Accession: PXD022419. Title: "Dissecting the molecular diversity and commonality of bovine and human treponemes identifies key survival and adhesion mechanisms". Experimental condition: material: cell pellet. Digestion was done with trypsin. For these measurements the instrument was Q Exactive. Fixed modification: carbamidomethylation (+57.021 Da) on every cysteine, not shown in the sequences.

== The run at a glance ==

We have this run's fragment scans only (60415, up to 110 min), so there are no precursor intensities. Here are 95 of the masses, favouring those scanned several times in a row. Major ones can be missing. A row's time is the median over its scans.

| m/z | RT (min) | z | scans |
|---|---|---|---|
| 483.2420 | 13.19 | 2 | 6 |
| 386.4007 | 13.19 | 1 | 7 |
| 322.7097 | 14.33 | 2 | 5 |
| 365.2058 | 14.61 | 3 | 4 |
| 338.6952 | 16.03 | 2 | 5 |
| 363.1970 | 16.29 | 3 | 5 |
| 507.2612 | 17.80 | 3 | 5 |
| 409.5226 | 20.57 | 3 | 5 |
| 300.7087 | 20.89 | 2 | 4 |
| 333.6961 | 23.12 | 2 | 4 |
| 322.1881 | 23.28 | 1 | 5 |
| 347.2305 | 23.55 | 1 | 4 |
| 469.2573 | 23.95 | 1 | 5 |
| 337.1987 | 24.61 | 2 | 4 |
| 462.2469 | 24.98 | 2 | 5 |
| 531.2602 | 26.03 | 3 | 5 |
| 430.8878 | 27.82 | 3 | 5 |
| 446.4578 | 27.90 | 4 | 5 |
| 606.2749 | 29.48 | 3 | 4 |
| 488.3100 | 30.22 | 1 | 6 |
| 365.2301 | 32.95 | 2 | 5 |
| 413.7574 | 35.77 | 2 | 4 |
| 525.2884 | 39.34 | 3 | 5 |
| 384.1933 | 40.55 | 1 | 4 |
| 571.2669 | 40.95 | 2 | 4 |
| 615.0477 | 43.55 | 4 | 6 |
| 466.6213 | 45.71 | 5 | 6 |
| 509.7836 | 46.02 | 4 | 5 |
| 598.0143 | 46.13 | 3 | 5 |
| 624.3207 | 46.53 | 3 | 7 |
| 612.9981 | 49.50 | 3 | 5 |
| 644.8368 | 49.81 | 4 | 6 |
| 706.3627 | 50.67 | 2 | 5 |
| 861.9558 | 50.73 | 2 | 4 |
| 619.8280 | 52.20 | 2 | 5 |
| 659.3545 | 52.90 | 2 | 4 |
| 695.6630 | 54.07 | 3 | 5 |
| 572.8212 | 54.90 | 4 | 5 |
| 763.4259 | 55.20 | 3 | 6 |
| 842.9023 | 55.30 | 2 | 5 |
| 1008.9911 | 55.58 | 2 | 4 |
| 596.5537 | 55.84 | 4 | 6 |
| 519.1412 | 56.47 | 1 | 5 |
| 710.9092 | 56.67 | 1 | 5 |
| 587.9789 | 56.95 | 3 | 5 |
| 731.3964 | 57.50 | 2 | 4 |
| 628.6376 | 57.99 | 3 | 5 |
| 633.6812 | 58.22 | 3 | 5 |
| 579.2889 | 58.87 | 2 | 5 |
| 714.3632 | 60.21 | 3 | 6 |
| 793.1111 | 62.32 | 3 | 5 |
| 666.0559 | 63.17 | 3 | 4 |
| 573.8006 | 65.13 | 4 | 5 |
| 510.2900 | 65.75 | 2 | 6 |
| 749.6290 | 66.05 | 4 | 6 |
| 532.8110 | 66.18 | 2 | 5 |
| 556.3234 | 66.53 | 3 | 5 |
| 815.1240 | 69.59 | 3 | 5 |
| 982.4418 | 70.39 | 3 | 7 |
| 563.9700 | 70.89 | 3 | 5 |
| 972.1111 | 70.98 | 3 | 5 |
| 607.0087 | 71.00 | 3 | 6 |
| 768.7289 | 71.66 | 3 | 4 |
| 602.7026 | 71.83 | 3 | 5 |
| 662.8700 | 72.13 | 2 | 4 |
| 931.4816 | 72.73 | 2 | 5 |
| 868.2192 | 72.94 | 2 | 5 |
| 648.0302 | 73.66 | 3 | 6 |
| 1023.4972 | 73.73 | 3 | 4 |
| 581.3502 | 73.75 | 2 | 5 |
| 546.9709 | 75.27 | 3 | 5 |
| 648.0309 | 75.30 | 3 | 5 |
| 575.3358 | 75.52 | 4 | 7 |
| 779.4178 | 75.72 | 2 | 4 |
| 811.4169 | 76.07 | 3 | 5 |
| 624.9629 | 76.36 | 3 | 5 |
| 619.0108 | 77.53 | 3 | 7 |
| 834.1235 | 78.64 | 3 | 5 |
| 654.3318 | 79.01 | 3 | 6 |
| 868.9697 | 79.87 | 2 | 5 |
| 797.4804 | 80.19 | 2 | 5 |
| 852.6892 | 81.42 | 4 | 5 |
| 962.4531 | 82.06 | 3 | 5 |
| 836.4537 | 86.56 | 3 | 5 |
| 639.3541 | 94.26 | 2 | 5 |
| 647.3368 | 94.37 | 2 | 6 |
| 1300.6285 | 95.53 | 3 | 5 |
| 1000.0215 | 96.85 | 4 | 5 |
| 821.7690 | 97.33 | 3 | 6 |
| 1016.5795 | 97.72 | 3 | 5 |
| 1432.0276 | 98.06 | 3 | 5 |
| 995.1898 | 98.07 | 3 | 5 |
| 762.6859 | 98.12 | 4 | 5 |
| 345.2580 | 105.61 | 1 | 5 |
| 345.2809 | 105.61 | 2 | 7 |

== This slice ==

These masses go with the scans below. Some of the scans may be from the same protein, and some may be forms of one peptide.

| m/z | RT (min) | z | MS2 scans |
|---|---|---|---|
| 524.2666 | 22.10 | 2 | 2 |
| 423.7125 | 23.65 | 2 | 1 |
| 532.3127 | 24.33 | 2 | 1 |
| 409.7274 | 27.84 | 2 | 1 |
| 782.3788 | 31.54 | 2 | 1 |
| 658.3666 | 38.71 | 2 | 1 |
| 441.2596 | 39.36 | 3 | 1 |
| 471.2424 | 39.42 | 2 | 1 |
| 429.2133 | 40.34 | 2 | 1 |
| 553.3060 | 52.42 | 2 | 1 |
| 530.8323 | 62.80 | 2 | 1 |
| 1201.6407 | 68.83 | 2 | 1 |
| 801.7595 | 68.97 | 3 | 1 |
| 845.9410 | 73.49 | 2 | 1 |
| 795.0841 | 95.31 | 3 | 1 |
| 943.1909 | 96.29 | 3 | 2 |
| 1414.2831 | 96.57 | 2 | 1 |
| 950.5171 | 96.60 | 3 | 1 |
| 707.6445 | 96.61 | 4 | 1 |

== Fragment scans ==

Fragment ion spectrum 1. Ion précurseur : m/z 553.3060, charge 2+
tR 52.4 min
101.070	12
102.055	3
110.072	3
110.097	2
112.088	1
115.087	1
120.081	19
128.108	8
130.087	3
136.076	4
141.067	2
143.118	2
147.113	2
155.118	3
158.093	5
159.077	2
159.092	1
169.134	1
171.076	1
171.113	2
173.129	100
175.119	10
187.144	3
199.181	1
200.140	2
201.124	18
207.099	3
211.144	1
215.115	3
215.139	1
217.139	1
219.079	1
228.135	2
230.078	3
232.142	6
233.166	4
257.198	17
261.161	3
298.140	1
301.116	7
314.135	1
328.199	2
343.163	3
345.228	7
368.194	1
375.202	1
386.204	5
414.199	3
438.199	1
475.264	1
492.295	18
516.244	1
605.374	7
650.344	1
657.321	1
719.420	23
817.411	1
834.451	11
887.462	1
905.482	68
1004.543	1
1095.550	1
Assignment: TVADNLFLGR (confidence 0.99)
Protein: Ribose/galactose/methyl galactoside import ATP-binding protein (mglA, A0A0B7GQP1, Treponema phagedenis)
Fragment matches: 173.129 (a2), 905.482 (y8), 719.420 (y6), 120.081 (Imm-F), 201.124 (b2), 492.295 (y4), 834.451 (y7), 175.119 (y1), 301.116 (internal ADN), 605.374 (y5), 345.228 (y3), 232.142 (y2), 158.093 (y1-NH3), 233.166 (internal LF-CO), 343.163 (internal DNL), 230.078 (internal DN), 261.161 (internal LF), 215.115 (y2-NH3), 414.199 (internal ADNL), 328.199 (y3-NH3), 143.118 (internal VA-CO), 200.140 (internal NL-CO), 171.113 (internal VA), 228.135 (internal NL), 887.462 (y8-H2O), 1004.543 (y9), 112.088 (Imm-R-NH3), 475.264 (y4-NH3), 375.202 (internal NLF), 817.411 (y7-NH3)

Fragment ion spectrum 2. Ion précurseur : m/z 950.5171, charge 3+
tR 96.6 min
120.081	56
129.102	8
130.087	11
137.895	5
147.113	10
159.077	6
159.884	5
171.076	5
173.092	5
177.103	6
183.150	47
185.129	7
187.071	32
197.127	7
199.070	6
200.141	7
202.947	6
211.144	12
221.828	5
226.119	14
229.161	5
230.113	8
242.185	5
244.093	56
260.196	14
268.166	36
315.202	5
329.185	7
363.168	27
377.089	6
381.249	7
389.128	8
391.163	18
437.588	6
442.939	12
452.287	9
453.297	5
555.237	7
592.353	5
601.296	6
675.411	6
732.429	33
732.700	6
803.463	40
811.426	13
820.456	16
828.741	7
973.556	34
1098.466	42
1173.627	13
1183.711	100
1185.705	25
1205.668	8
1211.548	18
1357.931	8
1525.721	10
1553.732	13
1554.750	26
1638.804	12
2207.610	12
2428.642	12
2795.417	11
Assignment: DAGFLTDGDLAILTAGIPIGLAGSTNILK + a sodium ion in place of a proton (+21.982 Da) (site open) (confidence 0.90)
Protein: Pyruvate kinase (pyk, A0AAE6M8U2, Treponema phagedenis)
Fragment matches: 1183.711 (y12), 244.093 (b3), 120.081 (Imm-F), 183.150 (internal IP-CO), 1098.466 (b11), 803.463 (y8), 268.166 (internal GIP), 973.556 (y10), 732.429 (y7), 187.071 (b2), 363.168 (a4), 391.163 (b4), 1211.548 (b12), 260.196 (y2), 1173.627 (y24²⁺), 1553.732 (b16), 211.144 (internal IP), 130.087 (y1-NH3), 147.113 (y1), 452.287 (internal PIGLA), 230.113 (internal TAG), 129.102 (y1-H2O), 185.129 (internal LA), 381.249 (internal GIPI), 329.185 (internal TNI), 159.077 (a2), 675.411 (y6), 173.092 (internal TA), 592.353 (y12²⁺), 242.185 (y2-H2O)

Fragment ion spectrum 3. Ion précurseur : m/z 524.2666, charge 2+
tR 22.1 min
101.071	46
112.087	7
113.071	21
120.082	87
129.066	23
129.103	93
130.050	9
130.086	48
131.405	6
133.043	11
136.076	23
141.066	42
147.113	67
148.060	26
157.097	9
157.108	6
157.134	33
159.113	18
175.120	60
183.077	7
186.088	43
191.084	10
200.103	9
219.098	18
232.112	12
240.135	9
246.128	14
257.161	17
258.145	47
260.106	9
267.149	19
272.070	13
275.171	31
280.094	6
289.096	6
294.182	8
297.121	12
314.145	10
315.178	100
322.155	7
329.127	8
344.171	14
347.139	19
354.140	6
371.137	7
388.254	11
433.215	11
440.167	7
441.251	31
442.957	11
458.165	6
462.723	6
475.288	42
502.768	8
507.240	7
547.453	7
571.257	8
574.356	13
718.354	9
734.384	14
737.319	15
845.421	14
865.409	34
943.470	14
Assignment: NAQCVSLQK (confidence 0.99)
Protein: Lipoprotein (TPHV1_10068, A0A0B7GTU2, Treponema phagedenis)
Fragment matches: 129.103 (y1-H2O), 147.113 (y1), 130.086 (y1-NH3), 258.145 (y2-NH3), 101.071 (Imm-Q), 186.088 (b2), 475.288 (y4), 275.171 (y2), 347.139 (internal CVS), 257.161 (y2-H2O), 845.421 (y7-NH3), 734.384 (y6), 574.356 (y5), 297.121 (b3-NH3), 133.043 (Imm-C(cam)), 388.254 (y3), 314.145 (b3), 329.127 (internal CVS-H2O)

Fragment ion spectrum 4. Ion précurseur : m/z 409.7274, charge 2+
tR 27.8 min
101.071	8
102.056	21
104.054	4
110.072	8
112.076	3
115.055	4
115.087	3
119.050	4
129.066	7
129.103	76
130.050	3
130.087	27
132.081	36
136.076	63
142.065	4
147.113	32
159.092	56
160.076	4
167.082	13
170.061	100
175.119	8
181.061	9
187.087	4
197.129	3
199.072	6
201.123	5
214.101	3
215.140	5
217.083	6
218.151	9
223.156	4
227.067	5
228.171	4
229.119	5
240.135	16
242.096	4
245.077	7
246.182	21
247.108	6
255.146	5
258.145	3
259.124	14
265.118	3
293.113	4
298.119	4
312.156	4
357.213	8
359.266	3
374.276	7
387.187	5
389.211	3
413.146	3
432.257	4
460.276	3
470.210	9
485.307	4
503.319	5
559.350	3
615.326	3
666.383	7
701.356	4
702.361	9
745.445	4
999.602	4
Assignment: QMVEIAK (confidence 0.90)
Protein: Ribose/galactose/methyl galactoside import ATP-binding protein (mglA, A0A0B7GQP1, Treponema phagedenis)
Fragment matches: 129.103 (y1-H2O), 147.113 (y1), 130.087 (y1-NH3), 102.056 (Imm-E), 470.210 (b4-H2O), 218.151 (y2), 101.071 (a1), 201.123 (y2-NH3), 104.054 (Imm-M), 242.096 (b2-H2O), 460.276 (y4), 559.350 (y5)

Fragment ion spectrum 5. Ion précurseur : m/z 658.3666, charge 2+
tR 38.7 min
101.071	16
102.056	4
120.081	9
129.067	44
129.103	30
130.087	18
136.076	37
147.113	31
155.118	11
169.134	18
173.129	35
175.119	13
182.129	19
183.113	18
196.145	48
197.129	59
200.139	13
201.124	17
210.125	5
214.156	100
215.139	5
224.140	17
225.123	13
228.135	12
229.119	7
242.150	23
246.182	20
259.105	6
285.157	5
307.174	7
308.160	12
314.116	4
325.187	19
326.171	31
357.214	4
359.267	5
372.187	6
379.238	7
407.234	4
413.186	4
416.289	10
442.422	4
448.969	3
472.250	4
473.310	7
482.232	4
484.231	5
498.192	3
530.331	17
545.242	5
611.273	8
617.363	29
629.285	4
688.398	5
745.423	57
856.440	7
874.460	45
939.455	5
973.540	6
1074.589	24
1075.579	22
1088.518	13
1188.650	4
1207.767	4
Assignment: QITVEGASGGGLVK (confidence 0.99)
Protein: Nucleoid-associated protein TPHV1_270011 (TPHV1_270011, A0A0B7GTV7, Treponema phagedenis)
Fragment matches: 214.156 (a2), 197.129 (internal IT-H2O), 745.423 (y9), 874.460 (y10), 129.067 (internal GA), 173.129 (internal TV-CO), 147.113 (y1), 326.171 (b3-NH3), 129.103 (y1-H2O), 617.363 (y7), 1074.589 (y12), 242.150 (b2), 246.182 (y2), 325.187 (b3-H2O), 183.113 (internal TV-H2O), 130.087 (y1-NH3), 224.140 (b2-H2O), 201.124 (internal TV), 530.331 (y6), 101.071 (a1), 225.123 (b2-NH3), 228.135 (internal GGL), 416.289 (y4), 229.119 (internal VE), 473.310 (y5), 973.540 (y11), 259.105 (internal SGGG), 285.157 (internal GGGL), 939.455 (b11-H2O), 215.139 (internal IT), 688.398 (y8), 359.267 (y3), 102.056 (Imm-E)

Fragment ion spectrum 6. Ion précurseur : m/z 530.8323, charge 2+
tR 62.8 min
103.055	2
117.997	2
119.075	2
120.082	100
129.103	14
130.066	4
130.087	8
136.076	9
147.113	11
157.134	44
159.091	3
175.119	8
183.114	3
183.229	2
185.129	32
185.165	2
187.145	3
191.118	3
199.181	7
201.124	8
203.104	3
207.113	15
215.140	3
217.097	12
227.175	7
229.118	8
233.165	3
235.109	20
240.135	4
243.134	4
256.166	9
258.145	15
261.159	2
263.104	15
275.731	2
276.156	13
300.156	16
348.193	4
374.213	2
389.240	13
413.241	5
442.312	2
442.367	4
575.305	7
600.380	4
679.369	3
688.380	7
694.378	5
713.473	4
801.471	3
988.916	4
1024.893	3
Assignment: SFLILIAQR (confidence 0.55)
Protein: diguanylate cyclase (FUT82_03090, A0AAE6M832, Treponema phagedenis), if the peptide is right
Fragment matches: 120.082 (Imm-F), 235.109 (b2), 207.113 (a2), 217.097 (b2-H2O), 175.119 (y1), 348.193 (b3), 600.380 (y5), 713.473 (y6), 374.213 (y3)

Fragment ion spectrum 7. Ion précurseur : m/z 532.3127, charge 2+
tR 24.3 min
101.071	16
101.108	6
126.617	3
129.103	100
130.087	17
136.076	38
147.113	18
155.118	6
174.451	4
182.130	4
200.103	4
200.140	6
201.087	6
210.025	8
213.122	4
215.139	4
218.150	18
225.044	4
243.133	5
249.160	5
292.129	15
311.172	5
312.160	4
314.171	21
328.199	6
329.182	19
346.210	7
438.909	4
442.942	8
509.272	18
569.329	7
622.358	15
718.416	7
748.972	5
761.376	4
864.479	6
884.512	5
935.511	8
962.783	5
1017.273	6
Assignment: KAEILYQAK (confidence 0.99)
Protein: Polyphenol oxidase family protein (FUT82_12865, A0A0B7GXG0, Treponema phagedenis)
Fragment matches: 129.103 (y1-H2O), 136.076 (Imm-Y), 314.171 (internal AEI), 329.182 (b3), 147.113 (y1), 218.150 (y2), 509.272 (y4), 130.087 (y1-NH3), 101.071 (Imm-Q), 622.358 (y5), 292.129 (internal YQ), 935.511 (y8), 346.210 (y3), 718.416 (b6), 864.479 (y7), 101.108 (a1), 201.087 (internal AE), 328.199 (y3-H2O), 200.140 (b2), 311.172 (b3-H2O), 243.133 (internal EI), 215.139 (internal EI-CO), 200.103 (internal QA), 213.122 (b4-NH3²⁺), 312.160 (b3-NH3), 182.130 (b2-H2O)

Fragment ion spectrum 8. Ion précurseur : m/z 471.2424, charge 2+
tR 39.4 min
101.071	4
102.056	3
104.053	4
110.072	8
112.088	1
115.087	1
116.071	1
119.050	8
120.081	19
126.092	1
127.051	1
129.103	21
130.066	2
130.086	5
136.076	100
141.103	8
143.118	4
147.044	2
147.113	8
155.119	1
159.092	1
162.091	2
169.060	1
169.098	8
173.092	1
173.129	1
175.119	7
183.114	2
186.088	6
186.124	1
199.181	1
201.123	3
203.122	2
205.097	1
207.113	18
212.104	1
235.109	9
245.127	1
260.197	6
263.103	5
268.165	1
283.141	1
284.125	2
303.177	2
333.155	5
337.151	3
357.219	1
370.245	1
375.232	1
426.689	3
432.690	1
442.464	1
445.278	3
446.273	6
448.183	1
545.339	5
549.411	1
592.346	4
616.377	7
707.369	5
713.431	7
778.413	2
Assignment: YADFGQLK (confidence 0.99)
Protein: Translocation and assembly module TamB C-terminal domain-containing protein (FUT82_11235, A0AAE6IUI4, Treponema phagedenis)
Fragment matches: 136.076 (Imm-Y), 129.103 (y1-H2O), 120.081 (Imm-F), 207.113 (a2), 235.109 (b2), 147.113 (y1), 186.088 (internal GQ), 260.197 (y2), 707.369 (y6), 263.103 (internal DF), 333.155 (internal FGQ), 130.086 (y1-NH3), 101.071 (Imm-Q), 592.346 (y5), 445.278 (y4), 778.413 (y7), 448.183 (internal DFGQ), 370.245 (y3-H2O), 205.097 (internal FG)

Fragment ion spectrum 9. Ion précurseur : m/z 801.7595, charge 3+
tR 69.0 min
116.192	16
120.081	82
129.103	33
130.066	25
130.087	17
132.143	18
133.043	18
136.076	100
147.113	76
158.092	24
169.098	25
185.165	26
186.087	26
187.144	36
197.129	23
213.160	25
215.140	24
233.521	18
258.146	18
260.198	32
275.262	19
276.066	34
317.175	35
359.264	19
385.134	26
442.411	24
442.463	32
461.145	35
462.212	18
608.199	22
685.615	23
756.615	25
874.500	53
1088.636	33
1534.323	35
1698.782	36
Assignment: NACDILTNGEIITLNGSTGVVLK isolated at M+1 (confidence 0.55) or NACDILTN(deam)GEIITLNGSTGVVLK (confidence 0.35)
The 1 Da shift has two readings: isotope or deamidation.
Protein: Pyruvate kinase (pyk, A0AAE6M8U2, Treponema phagedenis)
Fragment matches, taking the likeliest candidate: 147.113 (y1), 874.500 (y9), 461.145 (b4), 1088.636 (y11), 129.103 (y1-H2O), 260.198 (y2), 186.087 (b2), 158.092 (a2), 359.264 (y3), 133.043 (Imm-C(cam)), 258.146 (internal TGV), 130.087 (y1-NH3)

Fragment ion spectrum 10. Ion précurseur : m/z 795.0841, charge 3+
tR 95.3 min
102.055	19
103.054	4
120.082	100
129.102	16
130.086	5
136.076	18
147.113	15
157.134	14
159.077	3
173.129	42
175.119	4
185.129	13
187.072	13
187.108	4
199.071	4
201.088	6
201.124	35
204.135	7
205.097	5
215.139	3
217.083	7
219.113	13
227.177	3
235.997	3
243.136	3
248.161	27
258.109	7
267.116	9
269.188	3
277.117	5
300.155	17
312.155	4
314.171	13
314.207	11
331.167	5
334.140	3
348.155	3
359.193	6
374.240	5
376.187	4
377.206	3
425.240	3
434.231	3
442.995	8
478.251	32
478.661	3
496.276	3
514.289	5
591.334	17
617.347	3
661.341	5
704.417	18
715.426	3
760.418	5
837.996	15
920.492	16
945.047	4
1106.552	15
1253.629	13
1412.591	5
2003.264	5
Assignment: SLLAEFVAGEIFGESELLTETK (confidence 0.99)
Protein: diguanylate cyclase (FUT82_03090, A0AAE6M832, Treponema phagedenis)
Fragment matches: 120.082 (Imm-F), 173.129 (a2), 201.124 (b2), 478.251 (y4), 248.161 (y2), 102.055 (Imm-E), 704.417 (y6), 591.334 (y5), 300.155 (internal GEI), 920.492 (y8), 129.102 (y1-H2O), 147.113 (y1), 1106.552 (y10), 157.134 (internal LA-CO), 187.072 (internal GE), 314.171 (internal LAE), 1253.629 (y11), 185.129 (internal LA), 314.207 (b3), 258.109 (internal AGE), 217.083 (internal ES), 359.193 (y3-H2O), 201.088 (internal AE), 277.117 (internal EF), 130.086 (y1-NH3), 205.097 (internal FG), 760.418 (b7), 514.289 (b5), 199.071 (internal ES-H2O), 376.187 (internal EFV), 159.077 (internal GE-CO), 215.139 (internal LT), 334.140 (internal FGE), 496.276 (b5-H2O), 243.136 (internal EI), 227.177 (internal LL), 377.206 (y3), 348.155 (internal AEF)

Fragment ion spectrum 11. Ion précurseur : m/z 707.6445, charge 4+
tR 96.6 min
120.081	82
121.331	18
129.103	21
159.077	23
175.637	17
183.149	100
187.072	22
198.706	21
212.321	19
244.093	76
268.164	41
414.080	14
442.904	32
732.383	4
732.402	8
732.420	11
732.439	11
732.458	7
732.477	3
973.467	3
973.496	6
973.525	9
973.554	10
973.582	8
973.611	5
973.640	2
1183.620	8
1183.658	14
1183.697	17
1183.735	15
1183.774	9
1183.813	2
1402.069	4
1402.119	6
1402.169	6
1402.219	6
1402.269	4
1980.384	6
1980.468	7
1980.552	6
Relative to scan 2, the neutral mass is about 21.98 Da lighter. Recurring here: scan 2's b2, b3, y7, y10 and y12.
Assignment: DAGFLTDGDLAILTAGIPIGLAGSTNILK (confidence 0.60)
Protein: Pyruvate kinase (pyk, A0AAE6M8U2, Treponema phagedenis), if the peptide is right
Fragment matches: 120.081 (Imm-F), 244.093 (b3), 268.164 (internal GIP), 159.077 (a2), 187.072 (b2), 1183.697 (y12), 732.420 (y7), 973.554 (y10)

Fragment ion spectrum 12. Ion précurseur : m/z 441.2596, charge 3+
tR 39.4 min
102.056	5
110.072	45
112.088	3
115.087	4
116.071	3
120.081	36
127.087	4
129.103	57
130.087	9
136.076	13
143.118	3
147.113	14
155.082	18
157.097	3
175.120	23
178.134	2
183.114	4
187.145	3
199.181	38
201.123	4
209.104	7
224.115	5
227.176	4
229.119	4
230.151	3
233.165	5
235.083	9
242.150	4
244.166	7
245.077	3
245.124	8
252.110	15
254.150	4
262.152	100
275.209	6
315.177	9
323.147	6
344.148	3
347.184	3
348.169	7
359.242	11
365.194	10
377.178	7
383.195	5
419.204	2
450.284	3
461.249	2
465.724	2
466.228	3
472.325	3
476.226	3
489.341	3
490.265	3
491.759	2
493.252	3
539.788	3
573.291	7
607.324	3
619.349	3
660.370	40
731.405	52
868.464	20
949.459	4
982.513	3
Assignment: ILINHAGIIDSR (confidence 0.99)
Protein: Lipoprotein (TPHV1_10068, A0A0B7GTU2, Treponema phagedenis)
Fragment matches: 262.152 (y2), 731.405 (y7), 110.072 (Imm-H), 660.370 (y6), 199.181 (a2), 175.120 (y1), 868.464 (y8), 252.110 (internal NH), 365.194 (internal INH), 245.124 (y2-NH3), 377.178 (y3), 209.104 (internal HA), 323.147 (internal NHA), 224.115 (internal NH-CO), 242.150 (internal AGI), 227.176 (b2), 201.123 (internal ID-CO), 229.119 (internal ID), 982.513 (y9), 112.088 (Imm-R-NH3), 490.265 (y4), 539.788 (y10-NH3²⁺), 491.759 (y9²⁺)

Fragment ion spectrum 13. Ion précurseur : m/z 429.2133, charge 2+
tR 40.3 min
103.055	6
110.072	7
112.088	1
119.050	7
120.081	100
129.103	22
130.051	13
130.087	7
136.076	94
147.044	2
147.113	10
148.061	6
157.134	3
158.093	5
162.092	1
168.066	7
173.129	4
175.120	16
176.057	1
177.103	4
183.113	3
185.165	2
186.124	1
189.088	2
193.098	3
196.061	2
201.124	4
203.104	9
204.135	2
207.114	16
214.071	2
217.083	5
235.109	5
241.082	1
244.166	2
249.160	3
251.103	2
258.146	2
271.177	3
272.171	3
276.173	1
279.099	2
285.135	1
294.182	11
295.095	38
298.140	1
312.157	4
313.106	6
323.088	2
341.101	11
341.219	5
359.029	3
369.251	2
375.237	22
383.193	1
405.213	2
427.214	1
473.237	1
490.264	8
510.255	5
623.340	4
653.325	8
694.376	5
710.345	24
Assignment: FGYDSLR (confidence 0.99)
Protein: Translocation and assembly module TamB C-terminal domain-containing protein (FUT82_11235, A0AAE6IUI4, Treponema phagedenis)
Fragment matches: 120.081 (Imm-F), 136.076 (Imm-Y), 710.345 (y6), 375.237 (y3), 175.120 (y1), 653.325 (y5), 490.264 (y4), 158.093 (y1-NH3), 173.129 (internal SL-CO), 201.124 (internal SL), 177.103 (a2), 271.177 (y2-NH3), 183.113 (internal SL-H2O), 279.099 (internal YD), 251.103 (internal YD-CO), 112.088 (Imm-R-NH3), 473.237 (y4-NH3)

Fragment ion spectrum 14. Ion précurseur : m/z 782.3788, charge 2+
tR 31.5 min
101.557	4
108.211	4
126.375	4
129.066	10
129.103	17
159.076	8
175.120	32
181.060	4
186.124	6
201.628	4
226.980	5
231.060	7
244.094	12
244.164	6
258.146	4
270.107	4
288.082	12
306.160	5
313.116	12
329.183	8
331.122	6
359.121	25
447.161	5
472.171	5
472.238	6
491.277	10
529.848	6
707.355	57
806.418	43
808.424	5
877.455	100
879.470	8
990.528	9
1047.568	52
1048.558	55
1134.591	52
Assignment: unassigned

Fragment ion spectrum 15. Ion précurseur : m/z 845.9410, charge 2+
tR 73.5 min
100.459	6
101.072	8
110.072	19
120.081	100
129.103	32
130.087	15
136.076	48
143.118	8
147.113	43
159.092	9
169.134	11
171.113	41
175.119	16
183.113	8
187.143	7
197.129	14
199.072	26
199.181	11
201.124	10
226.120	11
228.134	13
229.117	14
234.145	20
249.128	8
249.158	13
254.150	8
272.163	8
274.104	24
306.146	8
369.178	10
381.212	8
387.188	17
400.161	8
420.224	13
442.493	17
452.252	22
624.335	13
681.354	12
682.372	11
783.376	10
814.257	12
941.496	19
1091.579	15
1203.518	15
Assignment: IGTDLSYLFGTAAFSK (confidence 0.99)
Protein: Translocation and assembly module TamB C-terminal domain-containing protein (FUT82_11235, A0AAE6IUI4, Treponema phagedenis)
Fragment matches: 120.081 (Imm-F), 136.076 (Imm-Y), 147.113 (y1), 171.113 (b2), 129.103 (y1-H2O), 274.104 (internal GTD), 452.252 (y4), 234.145 (y2), 941.496 (y9), 387.188 (b4), 130.087 (y1-NH3), 229.117 (internal DL), 624.335 (y6), 681.354 (y7), 369.178 (b4-H2O), 201.124 (internal LS), 254.150 (b3-H2O), 183.113 (internal LS-H2O), 143.118 (a2), 381.212 (y3), 306.146 (internal FGT), 272.163 (b3)

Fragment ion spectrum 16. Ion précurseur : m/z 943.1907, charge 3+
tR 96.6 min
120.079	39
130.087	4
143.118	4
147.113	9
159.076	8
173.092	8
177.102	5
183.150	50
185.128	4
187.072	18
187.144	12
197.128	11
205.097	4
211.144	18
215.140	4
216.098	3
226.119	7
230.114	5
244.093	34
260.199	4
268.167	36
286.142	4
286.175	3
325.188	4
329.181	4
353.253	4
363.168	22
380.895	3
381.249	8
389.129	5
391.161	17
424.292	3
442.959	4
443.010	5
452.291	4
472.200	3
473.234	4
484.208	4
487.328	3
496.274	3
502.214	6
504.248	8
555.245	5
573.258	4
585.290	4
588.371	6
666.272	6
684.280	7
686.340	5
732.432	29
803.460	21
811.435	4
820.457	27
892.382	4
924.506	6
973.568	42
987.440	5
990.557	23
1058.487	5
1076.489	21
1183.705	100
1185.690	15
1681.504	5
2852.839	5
Against scan 2, the neutral mass is about 21.98 Da lighter. The peaks in common include that scan's b3, b4, y1, y2, y7, y8, y10 and y12. Shifted by that mass: scan 2's b11 to 1076.489.
Assignment: DAGFLTDGDLAILTAGIPIGLAGSTNILK (confidence 0.99)
Protein: Pyruvate kinase (pyk, A0AAE6M8U2, Treponema phagedenis)
Fragment matches: 1183.705 (y12), 183.150 (internal IP-CO), 973.568 (y10), 120.079 (Imm-F), 268.167 (internal GIP), 244.093 (b3), 732.432 (y7), 363.168 (a4), 1076.489 (b11), 803.460 (y8), 187.072 (b2), 211.144 (internal IP), 391.161 (b4), 187.144 (y3²⁺), 197.128 (internal LT-H2O), 147.113 (y1), 173.092 (internal TA), 504.248 (b5), 159.076 (a2), 381.249 (internal GIPI), 588.371 (y5), 177.102 (internal GF-CO), 389.129 (internal TDGD), 230.114 (internal TAG), 987.440 (b10-H2O), 1058.487 (b11-H2O), 185.128 (internal LA), 260.199 (y2), 215.140 (internal LT), 286.142 (internal GDL), 892.382 (b9), 205.097 (internal GF), 452.291 (internal PIGLA), 329.181 (internal TNI), 130.087 (y1-NH3), 487.328 (y4), 216.098 (a3), 286.175 (y5-NH3²⁺)

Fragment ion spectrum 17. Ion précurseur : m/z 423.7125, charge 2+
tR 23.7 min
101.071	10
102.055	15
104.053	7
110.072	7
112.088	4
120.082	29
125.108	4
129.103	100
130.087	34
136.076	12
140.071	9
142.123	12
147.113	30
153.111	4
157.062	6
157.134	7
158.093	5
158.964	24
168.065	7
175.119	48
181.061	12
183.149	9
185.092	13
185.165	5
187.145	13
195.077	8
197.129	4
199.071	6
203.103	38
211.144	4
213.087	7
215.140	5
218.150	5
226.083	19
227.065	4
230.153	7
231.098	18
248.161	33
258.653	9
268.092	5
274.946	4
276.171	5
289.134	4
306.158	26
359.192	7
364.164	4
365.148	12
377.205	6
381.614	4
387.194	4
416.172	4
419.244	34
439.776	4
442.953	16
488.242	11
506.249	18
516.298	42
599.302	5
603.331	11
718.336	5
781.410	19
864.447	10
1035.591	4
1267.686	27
Assignment: ENSPIMR (confidence 0.99)
Protein: diguanylate cyclase (FUT82_03090, A0AAE6M832, Treponema phagedenis)
Fragment matches: 175.119 (y1), 516.298 (y4), 419.244 (y3), 306.158 (y2), 226.083 (b2-H2O), 102.055 (a1), 603.331 (y5), 258.653 (y4²⁺), 104.053 (Imm-M), 359.192 (y6²⁺), 158.093 (y1-NH3), 289.134 (y2-NH3), 227.065 (b2-NH3), 112.088 (Imm-R-NH3)

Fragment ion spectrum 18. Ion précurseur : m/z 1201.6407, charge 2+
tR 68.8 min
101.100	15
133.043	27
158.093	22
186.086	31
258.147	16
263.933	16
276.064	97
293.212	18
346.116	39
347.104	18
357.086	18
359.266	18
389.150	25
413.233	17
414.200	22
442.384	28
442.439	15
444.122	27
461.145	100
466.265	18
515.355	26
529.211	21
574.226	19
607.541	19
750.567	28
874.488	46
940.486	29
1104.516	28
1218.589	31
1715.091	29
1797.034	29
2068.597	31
Assignment: NACDILTNGEIITLNGSTGVVLK (confidence 0.90)
Protein: Pyruvate kinase (pyk, A0AAE6M8U2, Treponema phagedenis)
Fragment matches: 461.145 (b4), 874.488 (y9), 346.116 (b3), 186.086 (b2), 444.122 (b4-NH3), 133.043 (Imm-C(cam)), 515.355 (y5), 389.150 (internal CDI), 158.093 (a2), 574.226 (b5), 359.266 (y3)

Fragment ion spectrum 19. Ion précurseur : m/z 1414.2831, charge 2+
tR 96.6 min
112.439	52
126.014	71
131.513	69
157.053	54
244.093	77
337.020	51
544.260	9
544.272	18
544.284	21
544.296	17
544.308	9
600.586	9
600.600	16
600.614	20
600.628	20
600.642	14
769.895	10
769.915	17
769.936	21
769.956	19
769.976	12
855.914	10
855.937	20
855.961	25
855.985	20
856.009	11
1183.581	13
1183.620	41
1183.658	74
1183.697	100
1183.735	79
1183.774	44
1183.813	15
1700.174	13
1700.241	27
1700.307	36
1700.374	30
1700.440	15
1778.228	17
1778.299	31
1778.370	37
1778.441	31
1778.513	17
Assignment: DAGFLTDGDLAILTAGIPIGLAGSTNILK (confidence 0.60)
Protein: Pyruvate kinase (pyk, A0AAE6M8U2, Treponema phagedenis), if the peptide is right
Fragment matches: 1183.697 (y12), 244.093 (b3)

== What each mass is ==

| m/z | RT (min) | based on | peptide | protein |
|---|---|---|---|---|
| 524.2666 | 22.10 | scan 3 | NAQCVSLQK | Lipoprotein (A0A0B7GTU2) |
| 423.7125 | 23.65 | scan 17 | ENSPIMR | diguanylate cyclase (A0AAE6M832) |
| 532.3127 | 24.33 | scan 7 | KAEILYQAK | Polyphenol oxidase family protein (A0A0B7GXG0) |
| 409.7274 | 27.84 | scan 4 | QMVEIAK | mglA |
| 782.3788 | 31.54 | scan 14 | not assigned | - |
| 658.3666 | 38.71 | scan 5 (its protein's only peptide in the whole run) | QITVEGASGGGLVK | Nucleoid-associated protein TPHV1_270011 (A0A0B7GTV7) (rests on one peptide) |
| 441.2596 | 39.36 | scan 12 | ILINHAGIIDSR | Lipoprotein (A0A0B7GTU2) |
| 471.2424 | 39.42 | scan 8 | YADFGQLK | Translocation and assembly module TamB C-terminal domain-containing protein (A0AAE6IUI4) |
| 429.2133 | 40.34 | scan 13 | FGYDSLR | Translocation and assembly module TamB C-terminal domain-containing protein (A0AAE6IUI4) |
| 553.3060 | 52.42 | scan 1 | TVADNLFLGR | mglA |
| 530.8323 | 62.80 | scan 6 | SFLILIAQR (uncertain) | diguanylate cyclase (A0AAE6M832), if the peptide is right |
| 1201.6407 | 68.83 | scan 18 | NACDILTNGEIITLNGSTGVVLK | pyk |
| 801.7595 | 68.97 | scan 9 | NACDILTNGEIITLNGSTGVVLK isolated at M+1 (uncertain) | pyk |
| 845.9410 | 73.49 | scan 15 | IGTDLSYLFGTAAFSK | Translocation and assembly module TamB C-terminal domain-containing protein (A0AAE6IUI4) |
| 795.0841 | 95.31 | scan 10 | SLLAEFVAGEIFGESELLTETK | diguanylate cyclase (A0AAE6M832) |
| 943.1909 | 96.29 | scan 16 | DAGFLTDGDLAILTAGIPIGLAGSTNILK | pyk |
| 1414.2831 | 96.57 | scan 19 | DAGFLTDGDLAILTAGIPIGLAGSTNILK (uncertain) | pyk, if the peptide is right |
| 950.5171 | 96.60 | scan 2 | DAGFLTDGDLAILTAGIPIGLAGSTNILK with a sodium ion in place of a proton (+21.982 Da) (unlocalised) | pyk |
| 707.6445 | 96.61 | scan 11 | DAGFLTDGDLAILTAGIPIGLAGSTNILK (uncertain) | pyk, if the peptide is right |

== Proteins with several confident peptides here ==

- Scans 1 and 4: 2 peptides of Ribose/galactose/methyl galactoside import ATP-binding protein (mglA, A0A0B7GQP1, Treponema phagedenis). These scans cover residues 96-105 and 148-154 of its 497 residues.
- Scans 2, 9, 16 and 18: 2 peptides of Pyruvate kinase (pyk, A0AAE6M8U2, Treponema phagedenis). These scans cover residues 440-468 and 558-580 of its 586 residues. Scans 11 and 19 may belong here too.
- Scans 3 and 12: 2 peptides of Lipoprotein (TPHV1_10068, A0A0B7GTU2, Treponema phagedenis). These scans cover residues 98-109 and 187-195 of its 390 residues.
- Scans 8, 13 and 15: 3 peptides of Translocation and assembly module TamB C-terminal domain-containing protein (FUT82_11235, A0AAE6IUI4, Treponema phagedenis). These scans cover residues 214-221, 687-693 and 720-735 of its 1478 residues.
- Scans 10 and 17: 2 peptides of diguanylate cyclase (FUT82_03090, A0AAE6M832, Treponema phagedenis). These scans cover residues 71-92 and 150-156 of its 324 residues. Scan 6 may belong here too.